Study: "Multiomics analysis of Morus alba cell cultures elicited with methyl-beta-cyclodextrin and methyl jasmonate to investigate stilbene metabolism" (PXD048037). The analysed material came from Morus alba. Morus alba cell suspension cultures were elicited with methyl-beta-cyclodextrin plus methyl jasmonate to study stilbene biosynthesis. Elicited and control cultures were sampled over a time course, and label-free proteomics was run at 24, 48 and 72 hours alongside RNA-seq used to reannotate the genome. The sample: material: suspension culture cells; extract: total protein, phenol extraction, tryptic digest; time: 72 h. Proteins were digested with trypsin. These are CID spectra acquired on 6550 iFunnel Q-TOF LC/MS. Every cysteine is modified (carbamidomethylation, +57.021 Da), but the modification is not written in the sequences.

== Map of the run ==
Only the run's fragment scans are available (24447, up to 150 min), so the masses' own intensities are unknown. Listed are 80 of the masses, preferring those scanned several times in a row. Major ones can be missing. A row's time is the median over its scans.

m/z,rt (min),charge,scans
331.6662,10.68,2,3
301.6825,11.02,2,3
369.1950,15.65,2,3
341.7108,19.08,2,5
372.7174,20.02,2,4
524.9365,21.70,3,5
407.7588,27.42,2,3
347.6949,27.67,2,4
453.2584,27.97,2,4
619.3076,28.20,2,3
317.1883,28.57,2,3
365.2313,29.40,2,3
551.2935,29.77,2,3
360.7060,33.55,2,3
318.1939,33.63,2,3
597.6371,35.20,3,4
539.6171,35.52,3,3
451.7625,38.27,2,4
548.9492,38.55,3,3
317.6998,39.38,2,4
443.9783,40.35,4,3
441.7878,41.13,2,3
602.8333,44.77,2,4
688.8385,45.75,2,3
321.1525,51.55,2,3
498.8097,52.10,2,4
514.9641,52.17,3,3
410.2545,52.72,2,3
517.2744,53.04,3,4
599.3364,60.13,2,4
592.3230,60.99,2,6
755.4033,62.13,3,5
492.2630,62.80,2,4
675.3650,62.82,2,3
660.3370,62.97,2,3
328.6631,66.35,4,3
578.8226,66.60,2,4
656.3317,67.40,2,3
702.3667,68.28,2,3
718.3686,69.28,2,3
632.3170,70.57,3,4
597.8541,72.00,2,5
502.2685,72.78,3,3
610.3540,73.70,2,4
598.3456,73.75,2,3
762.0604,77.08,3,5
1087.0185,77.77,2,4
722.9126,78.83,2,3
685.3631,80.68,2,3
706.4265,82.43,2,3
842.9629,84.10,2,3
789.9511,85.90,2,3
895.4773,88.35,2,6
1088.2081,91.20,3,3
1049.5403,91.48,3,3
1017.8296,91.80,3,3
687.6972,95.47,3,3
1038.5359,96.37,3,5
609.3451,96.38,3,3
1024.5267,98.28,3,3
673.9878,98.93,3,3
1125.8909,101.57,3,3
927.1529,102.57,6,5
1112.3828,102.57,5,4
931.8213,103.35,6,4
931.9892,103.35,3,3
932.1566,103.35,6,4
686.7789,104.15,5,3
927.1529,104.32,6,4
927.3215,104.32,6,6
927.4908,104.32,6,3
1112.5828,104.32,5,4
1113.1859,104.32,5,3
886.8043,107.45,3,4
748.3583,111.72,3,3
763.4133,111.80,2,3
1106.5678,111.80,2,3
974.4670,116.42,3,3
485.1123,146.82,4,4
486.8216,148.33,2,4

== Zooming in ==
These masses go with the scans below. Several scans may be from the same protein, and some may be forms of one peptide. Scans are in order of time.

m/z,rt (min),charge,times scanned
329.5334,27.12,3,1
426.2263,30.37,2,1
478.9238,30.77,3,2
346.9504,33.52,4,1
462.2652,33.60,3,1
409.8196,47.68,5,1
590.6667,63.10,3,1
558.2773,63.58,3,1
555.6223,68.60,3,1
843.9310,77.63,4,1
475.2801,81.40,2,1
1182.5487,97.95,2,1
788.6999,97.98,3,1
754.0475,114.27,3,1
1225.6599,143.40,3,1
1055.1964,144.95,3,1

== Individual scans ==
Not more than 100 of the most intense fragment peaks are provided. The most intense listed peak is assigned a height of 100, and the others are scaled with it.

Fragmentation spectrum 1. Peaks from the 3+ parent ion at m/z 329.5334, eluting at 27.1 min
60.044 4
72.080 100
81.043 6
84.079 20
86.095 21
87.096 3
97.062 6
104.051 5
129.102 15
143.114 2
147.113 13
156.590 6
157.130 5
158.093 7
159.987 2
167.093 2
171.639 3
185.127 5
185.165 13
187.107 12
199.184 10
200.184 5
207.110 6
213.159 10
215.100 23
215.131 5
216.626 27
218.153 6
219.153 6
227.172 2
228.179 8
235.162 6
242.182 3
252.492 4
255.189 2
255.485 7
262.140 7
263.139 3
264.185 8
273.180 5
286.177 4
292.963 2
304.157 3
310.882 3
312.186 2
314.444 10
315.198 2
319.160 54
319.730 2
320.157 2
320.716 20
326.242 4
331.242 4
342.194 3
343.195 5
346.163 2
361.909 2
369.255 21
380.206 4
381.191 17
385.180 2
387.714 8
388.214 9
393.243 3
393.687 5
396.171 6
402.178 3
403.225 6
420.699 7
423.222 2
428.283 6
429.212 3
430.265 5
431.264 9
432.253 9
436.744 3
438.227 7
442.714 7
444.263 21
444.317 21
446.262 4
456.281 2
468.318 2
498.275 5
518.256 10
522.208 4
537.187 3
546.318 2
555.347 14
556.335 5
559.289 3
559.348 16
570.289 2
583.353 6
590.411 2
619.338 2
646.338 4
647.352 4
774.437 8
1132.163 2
Labelled peaks:
72.080	imm V
84.079	imm K-NH3
86.095	imm L/I
129.102	y1-H2O
147.113	y1
185.165	a2
213.159	b2
216.626	y4++
262.140	y2
319.160	y3
343.195	internal KDV
387.714	y7++
428.283	a4
444.263	y8++
456.281	b4
555.347	b5
646.338	y6
774.437	y7
Possible sequences:
- VIKDVLGDK, probability 99%
From: Heat shock cognate protein 80 (L484_020213, W9RXY8, Morus notabilis)

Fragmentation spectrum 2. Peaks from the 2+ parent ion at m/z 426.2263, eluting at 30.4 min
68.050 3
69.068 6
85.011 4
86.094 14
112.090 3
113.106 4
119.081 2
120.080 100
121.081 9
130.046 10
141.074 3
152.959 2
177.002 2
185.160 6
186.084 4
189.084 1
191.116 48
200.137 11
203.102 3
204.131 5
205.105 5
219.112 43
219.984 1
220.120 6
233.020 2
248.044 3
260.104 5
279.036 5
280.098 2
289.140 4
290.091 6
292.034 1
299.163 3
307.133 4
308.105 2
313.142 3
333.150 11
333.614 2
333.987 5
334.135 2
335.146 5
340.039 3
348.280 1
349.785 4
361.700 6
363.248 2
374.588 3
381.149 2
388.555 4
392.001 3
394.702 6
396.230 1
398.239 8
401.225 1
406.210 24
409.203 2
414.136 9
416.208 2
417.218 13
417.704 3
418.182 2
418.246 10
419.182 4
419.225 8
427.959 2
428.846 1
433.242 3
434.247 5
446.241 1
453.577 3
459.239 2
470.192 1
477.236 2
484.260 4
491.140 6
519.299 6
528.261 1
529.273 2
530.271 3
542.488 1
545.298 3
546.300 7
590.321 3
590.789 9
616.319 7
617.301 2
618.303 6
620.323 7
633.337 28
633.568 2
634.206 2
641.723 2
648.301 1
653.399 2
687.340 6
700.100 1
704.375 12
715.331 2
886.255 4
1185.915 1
Labelled peaks:
86.094	imm L/I
120.080	imm F
191.116	a2
219.112	b2
260.104	internal VC
333.150	b3
398.239	internal ANIV
406.210	y3
417.218	precursor-H2O++
417.704	precursor-NH3++
418.246	a4
446.241	b4
519.299	y4
545.298	b5
616.319	y5-NH3
633.337	y5
687.340	b6-H2O
704.375	y6
Possible sequences:
- FANIVCK, probability 95%
From: 40S ribosomal protein S18 (L484_004459, W9QUI9, Morus notabilis)

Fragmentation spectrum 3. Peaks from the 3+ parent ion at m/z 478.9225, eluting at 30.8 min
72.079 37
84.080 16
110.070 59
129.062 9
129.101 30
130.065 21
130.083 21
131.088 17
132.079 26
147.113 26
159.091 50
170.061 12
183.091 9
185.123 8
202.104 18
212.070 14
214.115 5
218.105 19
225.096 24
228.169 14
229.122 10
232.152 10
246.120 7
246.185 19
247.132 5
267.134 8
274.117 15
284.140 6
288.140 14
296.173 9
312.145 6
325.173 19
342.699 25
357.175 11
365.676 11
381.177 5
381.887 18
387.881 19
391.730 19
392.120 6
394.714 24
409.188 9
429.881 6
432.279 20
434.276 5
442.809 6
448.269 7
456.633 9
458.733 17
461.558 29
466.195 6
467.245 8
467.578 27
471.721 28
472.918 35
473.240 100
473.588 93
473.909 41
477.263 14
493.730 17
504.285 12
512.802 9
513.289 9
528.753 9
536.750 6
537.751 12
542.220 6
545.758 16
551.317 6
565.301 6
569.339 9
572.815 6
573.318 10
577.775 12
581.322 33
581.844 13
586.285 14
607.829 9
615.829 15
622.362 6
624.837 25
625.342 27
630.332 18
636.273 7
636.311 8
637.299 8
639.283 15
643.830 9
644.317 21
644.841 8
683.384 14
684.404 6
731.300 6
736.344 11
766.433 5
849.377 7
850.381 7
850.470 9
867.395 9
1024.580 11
Labelled peaks:
72.079	imm V
84.080	imm K-NH3
110.070	imm H
129.101	y1-H2O
147.113	y1
159.091	imm W
228.169	y2-H2O
246.120	a2
246.185	y2
274.117	b2
387.881	y10+++
391.730	y7++
432.279	y4
448.269	y8++
472.918	precursor-H2O+++
473.240	precursor-NH3+++
493.730	b8-NH3++
504.285	y9-NH3++
512.802	y9++
536.750	b9-H2O++
545.758	b9++
569.339	y5
572.815	y10-NH3++
581.322	y10++
586.285	b10-H2O++
615.829	y11-H2O++
624.837	y11++
625.342	y11++ M+1
636.311	b11-NH3++
683.384	y6
849.377	b7-NH3
850.381	b7-NH3 M+1
1024.580	y9
Possible sequences:
- WSHELVNHSVVK, probability 75%

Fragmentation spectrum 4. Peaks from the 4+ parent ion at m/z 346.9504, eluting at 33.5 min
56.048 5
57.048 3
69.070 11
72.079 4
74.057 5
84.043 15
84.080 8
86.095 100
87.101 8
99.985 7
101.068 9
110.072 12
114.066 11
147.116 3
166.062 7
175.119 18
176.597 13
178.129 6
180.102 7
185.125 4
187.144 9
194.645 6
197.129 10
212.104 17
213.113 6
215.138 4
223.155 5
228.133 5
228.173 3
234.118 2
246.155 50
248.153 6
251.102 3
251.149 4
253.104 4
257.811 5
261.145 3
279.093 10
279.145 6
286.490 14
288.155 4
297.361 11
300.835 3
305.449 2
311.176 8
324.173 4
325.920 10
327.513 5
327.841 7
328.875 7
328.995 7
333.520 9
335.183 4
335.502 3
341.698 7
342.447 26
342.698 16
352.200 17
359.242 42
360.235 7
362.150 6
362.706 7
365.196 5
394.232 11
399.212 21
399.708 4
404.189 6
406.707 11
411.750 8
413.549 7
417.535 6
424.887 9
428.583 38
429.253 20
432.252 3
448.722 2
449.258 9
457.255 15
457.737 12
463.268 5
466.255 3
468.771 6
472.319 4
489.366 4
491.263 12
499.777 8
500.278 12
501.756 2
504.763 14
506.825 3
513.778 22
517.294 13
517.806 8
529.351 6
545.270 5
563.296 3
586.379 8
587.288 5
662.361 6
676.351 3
Labelled peaks:
72.079	imm V
86.095	imm L/I
110.072	imm H
175.119	y1
187.144	a2
197.129	b2-H2O
212.104	internal PN
215.138	b2
223.155	internal LH-CO
228.133	internal GGI
246.155	y2
251.149	internal LH
342.447	precursor-H2O++++
342.698	precursor-NH3++++
352.200	b3
359.242	y3
365.196	internal HGGI
411.750	y8++
428.583	y12+++
448.722	b9-NH3++
449.258	b4
468.771	y9++
472.319	y4
504.763	b10-H2O++
513.778	b10++
517.294	y10++
529.351	y5
563.296	b5
586.379	y6
662.361	b6
Possible sequences:
- TLHPNVHGGILAR, probability 99%
From: Bifunctional purine biosynthesis protein PurH (L484_015524, W9RJE8, Morus notabilis)

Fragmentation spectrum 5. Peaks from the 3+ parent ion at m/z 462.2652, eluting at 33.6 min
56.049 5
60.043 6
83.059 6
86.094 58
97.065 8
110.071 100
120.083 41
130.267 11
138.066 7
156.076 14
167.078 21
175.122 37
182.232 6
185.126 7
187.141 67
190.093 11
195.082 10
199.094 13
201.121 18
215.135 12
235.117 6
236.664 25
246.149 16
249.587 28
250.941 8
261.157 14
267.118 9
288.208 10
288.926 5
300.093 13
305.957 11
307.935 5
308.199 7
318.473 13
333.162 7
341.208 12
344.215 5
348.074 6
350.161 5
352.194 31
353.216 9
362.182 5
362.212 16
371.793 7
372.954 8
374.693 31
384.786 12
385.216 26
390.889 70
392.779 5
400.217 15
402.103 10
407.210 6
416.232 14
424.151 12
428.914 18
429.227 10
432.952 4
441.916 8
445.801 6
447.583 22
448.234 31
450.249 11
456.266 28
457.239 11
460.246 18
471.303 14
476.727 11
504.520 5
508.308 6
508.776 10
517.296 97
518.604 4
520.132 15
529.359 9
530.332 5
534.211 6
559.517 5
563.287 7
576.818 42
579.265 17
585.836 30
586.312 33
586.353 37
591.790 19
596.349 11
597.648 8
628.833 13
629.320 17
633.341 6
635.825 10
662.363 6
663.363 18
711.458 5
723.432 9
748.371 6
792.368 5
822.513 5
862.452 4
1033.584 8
The same neutral mass as scan 4, in a different charge state and at about the same time. Shared peaks include that scan's b2, b3, b5, b6, y1 and y10++.
Labelled peaks:
86.094	imm L/I
110.071	imm H
175.122	y1
187.141	a2
215.135	b2
236.664	y4++
352.194	b3
362.212	y7++
390.889	y11+++
400.217	b7++
448.234	b9-H2O++
456.266	precursor-H2O+++
457.239	b9++
508.776	y10-NH3++
517.296	y10++
563.287	b5
585.836	y11++
586.353	y6
662.363	b6
723.432	y7
1033.584	y10
Possible sequences:
- TLHPNVHGGILAR, probability 99%
From: Bifunctional purine biosynthesis protein PurH (L484_015524, W9RJE8, Morus notabilis)

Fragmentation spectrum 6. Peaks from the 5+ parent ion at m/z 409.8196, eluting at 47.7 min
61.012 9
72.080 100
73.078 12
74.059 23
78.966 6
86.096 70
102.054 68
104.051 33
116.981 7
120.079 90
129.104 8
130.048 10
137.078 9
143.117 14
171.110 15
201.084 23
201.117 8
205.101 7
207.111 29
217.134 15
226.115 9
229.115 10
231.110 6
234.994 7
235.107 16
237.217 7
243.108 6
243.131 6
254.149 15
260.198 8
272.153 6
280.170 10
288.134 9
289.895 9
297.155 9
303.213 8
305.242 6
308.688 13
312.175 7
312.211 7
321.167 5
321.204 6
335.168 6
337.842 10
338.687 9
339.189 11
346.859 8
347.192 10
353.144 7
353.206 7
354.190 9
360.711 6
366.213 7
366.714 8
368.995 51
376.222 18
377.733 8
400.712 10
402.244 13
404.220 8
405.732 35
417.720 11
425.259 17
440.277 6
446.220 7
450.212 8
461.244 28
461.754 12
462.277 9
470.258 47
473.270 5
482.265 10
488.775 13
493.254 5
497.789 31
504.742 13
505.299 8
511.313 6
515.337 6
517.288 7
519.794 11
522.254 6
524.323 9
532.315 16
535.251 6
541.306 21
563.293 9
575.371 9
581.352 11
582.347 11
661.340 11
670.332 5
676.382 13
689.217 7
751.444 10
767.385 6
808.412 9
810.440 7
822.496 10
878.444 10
Labelled peaks:
72.080	imm V
74.059	imm T
86.096	imm L/I
102.054	imm E
104.051	imm M
143.117	a2
171.110	b2
303.213	y2
338.687	b7++
346.859	y9+++
347.192	y9+++ M+1
404.220	b8++
405.732	y7++
440.277	y3
461.244	y8-H2O++
470.258	y8++
511.313	y4
519.794	y9++
676.382	b7
878.444	b9
Possible sequences:
- LGPHVATMAEVEGLEAHKR, probability 99%
From: histidinol dehydrogenase (L484_025932, W9RFM1, Morus notabilis)

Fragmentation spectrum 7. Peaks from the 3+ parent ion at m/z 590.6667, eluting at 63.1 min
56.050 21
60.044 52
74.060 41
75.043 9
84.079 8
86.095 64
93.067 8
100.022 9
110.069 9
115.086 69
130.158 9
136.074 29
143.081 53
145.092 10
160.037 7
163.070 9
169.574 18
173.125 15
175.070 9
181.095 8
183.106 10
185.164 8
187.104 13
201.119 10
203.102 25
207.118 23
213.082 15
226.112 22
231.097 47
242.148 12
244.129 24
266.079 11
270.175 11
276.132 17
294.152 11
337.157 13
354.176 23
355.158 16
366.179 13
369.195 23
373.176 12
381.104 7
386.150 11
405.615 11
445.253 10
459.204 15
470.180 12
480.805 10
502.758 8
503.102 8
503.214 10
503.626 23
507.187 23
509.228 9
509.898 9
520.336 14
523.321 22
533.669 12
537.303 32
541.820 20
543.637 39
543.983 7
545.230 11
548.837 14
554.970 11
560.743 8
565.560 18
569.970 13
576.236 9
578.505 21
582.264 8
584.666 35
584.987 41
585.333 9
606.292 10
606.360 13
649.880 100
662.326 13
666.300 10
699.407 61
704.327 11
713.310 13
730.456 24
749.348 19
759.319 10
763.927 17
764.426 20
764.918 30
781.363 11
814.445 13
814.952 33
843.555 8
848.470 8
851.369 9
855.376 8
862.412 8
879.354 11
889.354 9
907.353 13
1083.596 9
Labelled peaks:
60.044	imm S
74.060	imm T
86.095	imm L/I
115.086	a2
143.081	b2
244.129	b3
355.158	b4-H2O
373.176	b4
520.336	y9++
548.837	y10++
584.666	precursor-H2O+++
584.987	precursor-NH3+++
606.360	y11++
649.880	y12++
699.407	y13++
713.310	b8-H2O
730.456	y6
763.927	y14++
764.426	y14++ M+1
814.445	y15++
843.555	y7
Possible sequences:
- AATEVSDGPVLSLINKR, probability 99%
From: Glycine-rich protein (L484_021067, W9R1K2, Morus notabilis)

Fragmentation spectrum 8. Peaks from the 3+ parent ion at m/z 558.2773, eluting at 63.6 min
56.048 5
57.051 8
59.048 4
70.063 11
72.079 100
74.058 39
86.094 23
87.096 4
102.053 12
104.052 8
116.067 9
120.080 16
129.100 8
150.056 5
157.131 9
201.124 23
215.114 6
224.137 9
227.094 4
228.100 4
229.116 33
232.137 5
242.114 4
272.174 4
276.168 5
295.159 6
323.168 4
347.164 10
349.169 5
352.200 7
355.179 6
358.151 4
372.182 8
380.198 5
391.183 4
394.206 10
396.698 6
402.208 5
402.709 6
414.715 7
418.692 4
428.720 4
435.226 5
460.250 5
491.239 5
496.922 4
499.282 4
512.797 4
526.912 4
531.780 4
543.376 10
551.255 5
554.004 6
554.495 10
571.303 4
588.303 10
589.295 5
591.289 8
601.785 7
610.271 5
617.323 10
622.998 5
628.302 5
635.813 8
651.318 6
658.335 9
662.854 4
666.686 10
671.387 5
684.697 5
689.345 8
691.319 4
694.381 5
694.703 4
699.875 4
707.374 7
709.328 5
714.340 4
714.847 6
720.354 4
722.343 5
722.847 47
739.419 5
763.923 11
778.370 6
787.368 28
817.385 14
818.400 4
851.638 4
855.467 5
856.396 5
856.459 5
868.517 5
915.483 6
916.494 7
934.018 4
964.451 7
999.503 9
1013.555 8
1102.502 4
Labelled peaks:
70.063	imm P
72.079	imm V
86.094	imm L/I
87.096	imm L/I M+1
104.052	imm M
120.080	imm F
201.124	a2
215.114	y2-NH3
229.116	b2
232.137	y2
347.164	y3
355.179	b6++
428.720	b7++
460.250	y4
551.255	y9++
591.289	y5
601.785	y10++
658.335	y11++
714.340	y12-NH3++
714.847	y12-NH3++ M+1
722.847	y12++
778.370	y13-H2O++
787.368	y13++
817.385	y7
964.451	y8
Possible sequences:
- VEELTHFPEMLDGR, probability 90%
From: Bifunctional purine biosynthesis protein PurH (L484_015524, W9RJE8, Morus notabilis)

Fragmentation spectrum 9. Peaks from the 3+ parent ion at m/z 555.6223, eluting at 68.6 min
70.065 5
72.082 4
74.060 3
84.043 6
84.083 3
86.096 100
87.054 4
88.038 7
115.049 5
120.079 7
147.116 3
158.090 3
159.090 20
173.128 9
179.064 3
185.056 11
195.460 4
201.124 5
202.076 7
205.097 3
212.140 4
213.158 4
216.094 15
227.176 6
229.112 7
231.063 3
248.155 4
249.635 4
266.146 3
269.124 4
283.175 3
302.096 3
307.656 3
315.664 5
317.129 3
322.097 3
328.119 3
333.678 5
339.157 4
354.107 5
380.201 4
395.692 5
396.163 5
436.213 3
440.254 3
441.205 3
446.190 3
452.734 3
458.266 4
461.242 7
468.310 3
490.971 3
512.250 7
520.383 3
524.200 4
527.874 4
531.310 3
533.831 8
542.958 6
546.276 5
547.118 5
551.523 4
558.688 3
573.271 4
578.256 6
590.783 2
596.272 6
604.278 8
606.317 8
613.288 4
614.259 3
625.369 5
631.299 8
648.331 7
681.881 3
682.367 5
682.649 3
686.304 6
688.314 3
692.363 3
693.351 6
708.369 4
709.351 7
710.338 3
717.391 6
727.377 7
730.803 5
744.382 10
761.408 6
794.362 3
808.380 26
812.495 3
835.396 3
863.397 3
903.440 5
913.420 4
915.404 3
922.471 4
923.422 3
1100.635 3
Labelled peaks:
74.060	y1++
86.096	imm L/I
87.054	imm N
88.038	imm D
216.094	b2
248.155	y2
266.146	y5-H2O++
395.692	y8-H2O++
436.213	y4
461.242	y9++
606.317	y6
613.288	b6-H2O
631.299	b6
693.351	y7
744.382	b7
808.380	y8
903.440	y9-H2O
Possible sequences:
- TNNTLSIIDSGIGMTK, probability 90%
From: Heat shock cognate protein 80 (L484_020213, W9RXY8, Morus notabilis)

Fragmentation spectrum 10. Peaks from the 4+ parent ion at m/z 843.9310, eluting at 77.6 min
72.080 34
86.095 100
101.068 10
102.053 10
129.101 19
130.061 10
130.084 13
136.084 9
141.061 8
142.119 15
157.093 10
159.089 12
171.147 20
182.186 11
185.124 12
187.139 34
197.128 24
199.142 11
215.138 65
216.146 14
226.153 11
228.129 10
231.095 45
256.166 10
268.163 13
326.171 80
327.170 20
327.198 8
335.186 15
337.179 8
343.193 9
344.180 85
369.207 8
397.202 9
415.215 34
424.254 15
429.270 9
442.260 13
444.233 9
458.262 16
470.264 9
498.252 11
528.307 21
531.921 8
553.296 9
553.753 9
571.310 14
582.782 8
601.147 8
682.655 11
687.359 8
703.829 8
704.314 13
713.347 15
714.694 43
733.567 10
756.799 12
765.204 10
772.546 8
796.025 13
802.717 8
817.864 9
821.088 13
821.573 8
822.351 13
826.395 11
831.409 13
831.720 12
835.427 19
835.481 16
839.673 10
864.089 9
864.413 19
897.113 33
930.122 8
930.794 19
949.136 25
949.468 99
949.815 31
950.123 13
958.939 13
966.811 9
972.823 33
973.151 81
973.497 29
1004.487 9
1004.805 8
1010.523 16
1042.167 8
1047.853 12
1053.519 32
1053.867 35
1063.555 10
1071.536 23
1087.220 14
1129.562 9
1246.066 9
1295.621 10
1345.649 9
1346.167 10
Labelled peaks: none made
Possible sequences: no confident match

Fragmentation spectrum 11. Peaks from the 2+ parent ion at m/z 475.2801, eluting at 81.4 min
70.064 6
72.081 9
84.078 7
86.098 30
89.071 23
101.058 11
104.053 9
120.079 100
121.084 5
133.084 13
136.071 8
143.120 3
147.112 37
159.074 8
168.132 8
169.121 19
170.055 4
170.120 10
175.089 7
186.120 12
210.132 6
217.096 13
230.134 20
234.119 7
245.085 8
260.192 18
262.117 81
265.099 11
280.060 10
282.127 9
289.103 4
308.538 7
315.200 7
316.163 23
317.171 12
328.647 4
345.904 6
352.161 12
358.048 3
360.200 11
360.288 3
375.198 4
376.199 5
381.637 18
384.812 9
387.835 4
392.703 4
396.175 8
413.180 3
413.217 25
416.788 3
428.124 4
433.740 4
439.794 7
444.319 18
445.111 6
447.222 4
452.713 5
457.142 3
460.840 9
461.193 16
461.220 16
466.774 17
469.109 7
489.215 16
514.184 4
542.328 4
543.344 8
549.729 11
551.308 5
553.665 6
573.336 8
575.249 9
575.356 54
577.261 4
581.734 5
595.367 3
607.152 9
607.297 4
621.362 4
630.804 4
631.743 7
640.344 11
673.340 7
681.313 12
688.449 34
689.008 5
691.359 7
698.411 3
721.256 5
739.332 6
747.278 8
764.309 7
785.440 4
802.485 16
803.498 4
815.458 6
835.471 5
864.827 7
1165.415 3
Labelled peaks:
86.098	imm L/I
104.053	imm M
120.079	imm F
121.084	imm F M+1
147.112	y1
234.119	a2
260.192	y2
262.117	b2
375.198	b3
444.319	y4
466.774	precursor-NH3++
489.215	b4-NH3
575.356	y5
673.340	b6-NH3
688.449	y6
785.440	b7-H2O
802.485	y7
Possible sequences:
- FNLMAIIK, probability 99%
From: Ubiquitin carboxyl-terminal hydrolase (L484_017005, W9SAC3, Morus notabilis)

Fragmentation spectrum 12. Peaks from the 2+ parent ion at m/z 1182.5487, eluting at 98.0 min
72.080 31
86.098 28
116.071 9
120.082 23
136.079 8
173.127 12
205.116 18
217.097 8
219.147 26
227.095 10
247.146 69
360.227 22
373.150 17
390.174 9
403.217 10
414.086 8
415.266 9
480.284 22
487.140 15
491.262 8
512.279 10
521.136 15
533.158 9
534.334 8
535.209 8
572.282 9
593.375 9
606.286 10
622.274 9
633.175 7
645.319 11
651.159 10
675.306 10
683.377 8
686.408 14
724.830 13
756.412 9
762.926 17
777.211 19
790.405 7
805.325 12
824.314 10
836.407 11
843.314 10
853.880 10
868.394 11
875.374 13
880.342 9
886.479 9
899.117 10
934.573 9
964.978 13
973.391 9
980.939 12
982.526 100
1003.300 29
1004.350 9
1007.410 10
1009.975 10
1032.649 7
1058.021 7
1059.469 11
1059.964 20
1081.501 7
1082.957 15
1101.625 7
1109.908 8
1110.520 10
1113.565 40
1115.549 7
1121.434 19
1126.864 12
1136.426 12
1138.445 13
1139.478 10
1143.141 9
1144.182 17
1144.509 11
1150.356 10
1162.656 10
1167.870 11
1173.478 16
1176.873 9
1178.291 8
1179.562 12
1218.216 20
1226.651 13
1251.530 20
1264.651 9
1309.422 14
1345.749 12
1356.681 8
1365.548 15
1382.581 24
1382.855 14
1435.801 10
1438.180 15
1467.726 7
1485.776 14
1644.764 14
Labelled peaks:
72.080	imm V
86.098	imm L/I
120.082	imm F
136.079	imm Y
219.147	a2
247.146	b2
360.227	b3
480.284	y4
491.262	b4
593.375	y5
606.286	b5
982.526	y8
1059.469	y17++
1059.964	y17++ M+1
1113.565	y9
1121.434	b9-NH3
1138.445	b9
1226.651	y10
1251.530	b10
1365.548	b11-NH3
1382.581	b11
1467.726	y12-NH3
1644.764	y13
Possible sequences:
- VFIMDNCEELMPEYLSFVK, probability 99%
From: Heat shock cognate protein 80 (L484_020213, W9RXY8, Morus notabilis)

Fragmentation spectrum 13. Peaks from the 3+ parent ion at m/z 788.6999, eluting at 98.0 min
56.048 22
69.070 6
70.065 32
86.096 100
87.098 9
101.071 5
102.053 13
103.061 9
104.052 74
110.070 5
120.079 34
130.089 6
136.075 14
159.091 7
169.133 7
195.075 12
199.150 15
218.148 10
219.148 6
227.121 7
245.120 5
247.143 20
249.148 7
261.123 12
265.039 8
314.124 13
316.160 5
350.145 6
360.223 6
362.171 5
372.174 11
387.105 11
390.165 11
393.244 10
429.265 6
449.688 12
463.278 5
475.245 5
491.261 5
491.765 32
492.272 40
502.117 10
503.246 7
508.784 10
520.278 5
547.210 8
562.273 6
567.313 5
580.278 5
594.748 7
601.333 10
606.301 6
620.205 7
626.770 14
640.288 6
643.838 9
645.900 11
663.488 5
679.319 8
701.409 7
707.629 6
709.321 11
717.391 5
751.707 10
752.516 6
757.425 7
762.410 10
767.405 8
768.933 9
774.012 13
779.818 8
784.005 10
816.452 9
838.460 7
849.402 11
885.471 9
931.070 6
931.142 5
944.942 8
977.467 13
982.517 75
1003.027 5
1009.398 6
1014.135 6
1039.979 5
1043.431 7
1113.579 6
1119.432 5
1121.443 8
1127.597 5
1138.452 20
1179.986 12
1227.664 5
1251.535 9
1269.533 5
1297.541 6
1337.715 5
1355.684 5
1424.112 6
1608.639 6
The same neutral mass as scan 12, at another charge and at about the same time. Shared peaks include that scan's b2, b3, b4, b5, b9, b10, y8 and y9.
Labelled peaks:
70.065	imm P
86.096	imm L/I
104.052	imm M
120.079	imm F
136.075	imm Y
219.148	a2
247.143	b2
360.223	b3
372.174	internal EEL
390.165	internal PEY
393.244	y3
491.261	b4
491.765	y8++
503.246	internal PEYL
606.301	b5
885.471	y7
982.517	y8
1009.398	b8
1113.579	y9
1121.443	b9-NH3
1138.452	b9
1251.535	b10
1355.684	y11
Possible sequences:
- VFIMDNCEELMPEYLSFVK, probability 99%
From: Heat shock cognate protein 80 (L484_020213, W9RXY8, Morus notabilis)

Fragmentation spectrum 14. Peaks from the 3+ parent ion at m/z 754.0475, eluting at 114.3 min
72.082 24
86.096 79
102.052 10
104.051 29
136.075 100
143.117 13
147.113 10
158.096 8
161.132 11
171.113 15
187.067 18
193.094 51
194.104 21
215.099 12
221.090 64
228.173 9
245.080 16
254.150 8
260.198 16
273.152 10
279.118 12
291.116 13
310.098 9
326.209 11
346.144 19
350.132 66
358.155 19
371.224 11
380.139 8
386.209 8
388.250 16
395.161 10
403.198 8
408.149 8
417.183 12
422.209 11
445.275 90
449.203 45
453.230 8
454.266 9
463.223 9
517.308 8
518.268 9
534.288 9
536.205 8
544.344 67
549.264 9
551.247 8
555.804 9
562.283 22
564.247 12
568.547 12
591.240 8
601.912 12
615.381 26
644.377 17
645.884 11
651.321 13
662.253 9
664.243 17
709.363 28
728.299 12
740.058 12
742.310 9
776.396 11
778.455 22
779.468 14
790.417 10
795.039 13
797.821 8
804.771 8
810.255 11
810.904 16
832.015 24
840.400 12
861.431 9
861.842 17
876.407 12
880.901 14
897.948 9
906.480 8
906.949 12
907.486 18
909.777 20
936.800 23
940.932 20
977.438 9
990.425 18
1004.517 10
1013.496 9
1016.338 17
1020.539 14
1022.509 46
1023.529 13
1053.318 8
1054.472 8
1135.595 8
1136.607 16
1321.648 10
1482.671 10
Labelled peaks:
72.082	imm V
86.096	imm L/I
104.051	imm M
136.075	imm Y
143.117	internal AV-CO
147.113	y1
171.113	internal AV
193.094	a2
221.090	b2
260.198	y2
279.118	internal FM
346.144	internal MVD
350.132	b3
371.224	y3-NH3
388.250	y3
445.275	y4
449.203	b4
534.288	a5
544.344	y5
562.283	b5
615.381	y6
709.363	b6
776.396	y14++
778.455	y7
840.400	b7
897.948	y16-NH3++
906.480	y16++
907.486	y8
1004.517	y9-H2O
1020.539	y18++
1022.509	y9
1054.472	b9
1135.595	y10
1321.648	y12
1482.671	b13
Possible sequences:
- GYEVLFMVDAIDEYAVGQLK, probability 99%
From: Heat shock cognate protein 80 (L484_020213, W9RXY8, Morus notabilis)

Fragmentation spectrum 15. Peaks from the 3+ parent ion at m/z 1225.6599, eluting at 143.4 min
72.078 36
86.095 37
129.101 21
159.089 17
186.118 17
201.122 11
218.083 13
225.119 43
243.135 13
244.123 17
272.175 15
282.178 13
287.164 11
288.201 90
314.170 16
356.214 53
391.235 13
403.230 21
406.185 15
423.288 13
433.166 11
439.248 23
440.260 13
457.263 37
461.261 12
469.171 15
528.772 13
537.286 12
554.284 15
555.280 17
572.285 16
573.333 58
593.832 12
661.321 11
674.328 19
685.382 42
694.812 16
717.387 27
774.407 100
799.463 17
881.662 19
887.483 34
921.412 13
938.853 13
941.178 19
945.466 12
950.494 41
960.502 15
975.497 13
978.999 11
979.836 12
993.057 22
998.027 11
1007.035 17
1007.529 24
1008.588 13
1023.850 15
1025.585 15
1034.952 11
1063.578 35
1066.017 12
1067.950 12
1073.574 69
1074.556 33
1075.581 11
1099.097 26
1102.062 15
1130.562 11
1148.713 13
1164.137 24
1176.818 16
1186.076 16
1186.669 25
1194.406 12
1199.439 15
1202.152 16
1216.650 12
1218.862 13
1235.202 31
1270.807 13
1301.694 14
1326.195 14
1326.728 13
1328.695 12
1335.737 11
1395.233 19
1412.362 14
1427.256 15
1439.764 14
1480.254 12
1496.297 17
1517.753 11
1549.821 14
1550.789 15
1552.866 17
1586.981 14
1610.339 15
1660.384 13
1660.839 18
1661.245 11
Labelled peaks:
86.095	imm L/I
159.089	imm W
201.122	internal LS
243.135	b2
288.201	y2
314.170	internal IAE
356.214	b3
403.230	y3
439.248	b4-H2O
457.263	b4
528.772	y10-NH3++
537.286	y10++
554.284	b5-H2O
572.285	b5
573.333	y5
593.832	y11++
685.382	b6
717.387	y7
774.407	y8
887.483	y9
950.494	b17++
998.027	b18-H2O++
1007.035	b18++
1007.529	b18++ M+1
1025.585	b9
1063.578	b19++
1073.574	y10
1099.097	b20++
1186.669	y11
1301.694	b23++
1660.384	y30++
Possible sequences:
- [+42.0106]-SLLTDLLNLNLSDTTDKIIAEYIWIGGSGLDLR, probability 99%
From: Glutamine synthetase (L484_001109, W9SNP7, Morus notabilis)

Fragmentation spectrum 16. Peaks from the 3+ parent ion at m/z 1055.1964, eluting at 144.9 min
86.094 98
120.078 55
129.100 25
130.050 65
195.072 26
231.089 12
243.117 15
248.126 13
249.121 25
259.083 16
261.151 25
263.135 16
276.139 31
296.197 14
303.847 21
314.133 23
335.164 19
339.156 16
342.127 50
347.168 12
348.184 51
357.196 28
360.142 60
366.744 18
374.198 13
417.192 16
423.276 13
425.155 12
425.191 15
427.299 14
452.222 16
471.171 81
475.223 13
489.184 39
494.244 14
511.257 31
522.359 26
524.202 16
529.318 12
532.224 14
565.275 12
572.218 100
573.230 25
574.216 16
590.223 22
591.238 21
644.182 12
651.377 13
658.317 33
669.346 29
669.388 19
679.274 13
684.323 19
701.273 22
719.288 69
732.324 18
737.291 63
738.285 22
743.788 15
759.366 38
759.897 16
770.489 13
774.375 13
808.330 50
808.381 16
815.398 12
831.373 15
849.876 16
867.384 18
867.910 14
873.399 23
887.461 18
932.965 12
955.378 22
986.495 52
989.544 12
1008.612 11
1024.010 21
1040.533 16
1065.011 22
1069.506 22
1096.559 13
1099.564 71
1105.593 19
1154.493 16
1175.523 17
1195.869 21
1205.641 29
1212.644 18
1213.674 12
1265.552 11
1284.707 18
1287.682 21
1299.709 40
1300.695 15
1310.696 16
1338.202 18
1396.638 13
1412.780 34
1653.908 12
Labelled peaks:
86.094	imm L/I
120.078	imm F
129.100	y1-H2O
130.050	b1
249.121	internal TF
261.151	y2
342.127	b3-H2O
347.168	internal AFQ
348.184	y3
360.142	b3
471.171	b4-H2O
489.184	b4
511.257	y4
572.218	b5-H2O
590.223	b5
658.317	y5
719.288	b6-H2O
737.291	b6
759.366	y6
808.330	b7
873.399	y7
986.495	y8
1099.564	y9
1154.493	b10
1205.641	y21-NH3++
1212.644	y10
1265.552	b11-H2O
1287.682	y22++
1299.709	y11
1338.202	y23++
1396.638	b12
1412.780	y12
1653.908	y14
Possible sequences:
- [+42.0106]-SETETFAFQAEINQLLSLIINTFYSNK, probability 99%
From: Heat shock cognate protein 80 (L484_020213, W9RXY8, Morus notabilis)

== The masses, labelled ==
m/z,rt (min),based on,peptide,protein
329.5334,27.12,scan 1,VIKDVLGDK,Heat shock cognate protein 80 (W9RXY8)
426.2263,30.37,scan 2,FANIVCK,40S ribosomal protein S18 (W9QUI9)
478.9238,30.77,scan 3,WSHELVNHSVVK (uncertain),-
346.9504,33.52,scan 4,TLHPNVHGGILAR,Bifunctional purine biosynthesis protein PurH (W9RJE8)
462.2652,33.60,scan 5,TLHPNVHGGILAR,Bifunctional purine biosynthesis protein PurH (W9RJE8)
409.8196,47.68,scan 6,LGPHVATMAEVEGLEAHKR,histidinol dehydrogenase (W9RFM1)
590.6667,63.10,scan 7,AATEVSDGPVLSLINKR,Glycine-rich protein (W9R1K2)
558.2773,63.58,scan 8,VEELTHFPEMLDGR,Bifunctional purine biosynthesis protein PurH (W9RJE8)
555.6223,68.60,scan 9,TNNTLSIIDSGIGMTK,Heat shock cognate protein 80 (W9RXY8)
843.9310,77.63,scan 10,unknown,-
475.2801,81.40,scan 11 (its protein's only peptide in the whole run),FNLMAIIK,Ubiquitin carboxyl-terminal hydrolase (W9SAC3) (rests on one peptide)
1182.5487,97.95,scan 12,VFIMDNCEELMPEYLSFVK,Heat shock cognate protein 80 (W9RXY8)
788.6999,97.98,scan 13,VFIMDNCEELMPEYLSFVK,Heat shock cognate protein 80 (W9RXY8)
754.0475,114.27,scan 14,GYEVLFMVDAIDEYAVGQLK,Heat shock cognate protein 80 (W9RXY8)
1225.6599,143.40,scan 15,[+42.0106]-SLLTDLLNLNLSDTTDKIIAEYIWIGGSGLDLR,Glutamine synthetase (W9SNP7)
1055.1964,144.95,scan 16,[+42.0106]-SETETFAFQAEINQLLSLIINTFYSNK,Heat shock cognate protein 80 (W9RXY8)

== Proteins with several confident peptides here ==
- Scans 1, 9, 12, 13, 14 and 16: 5 peptides of Heat shock cognate protein 80 (L484_020213, W9RXY8, Morus notabilis). These scans cover residues 2-28, 72-87, 339-357, 486-505 and 545-553 of its 732 residues.
- Scans 4, 5 and 8: 2 peptides of Bifunctional purine biosynthesis protein PurH (L484_015524, W9RJE8, Morus notabilis). These scans cover residues 110-123 and 126-138 of its 587 residues.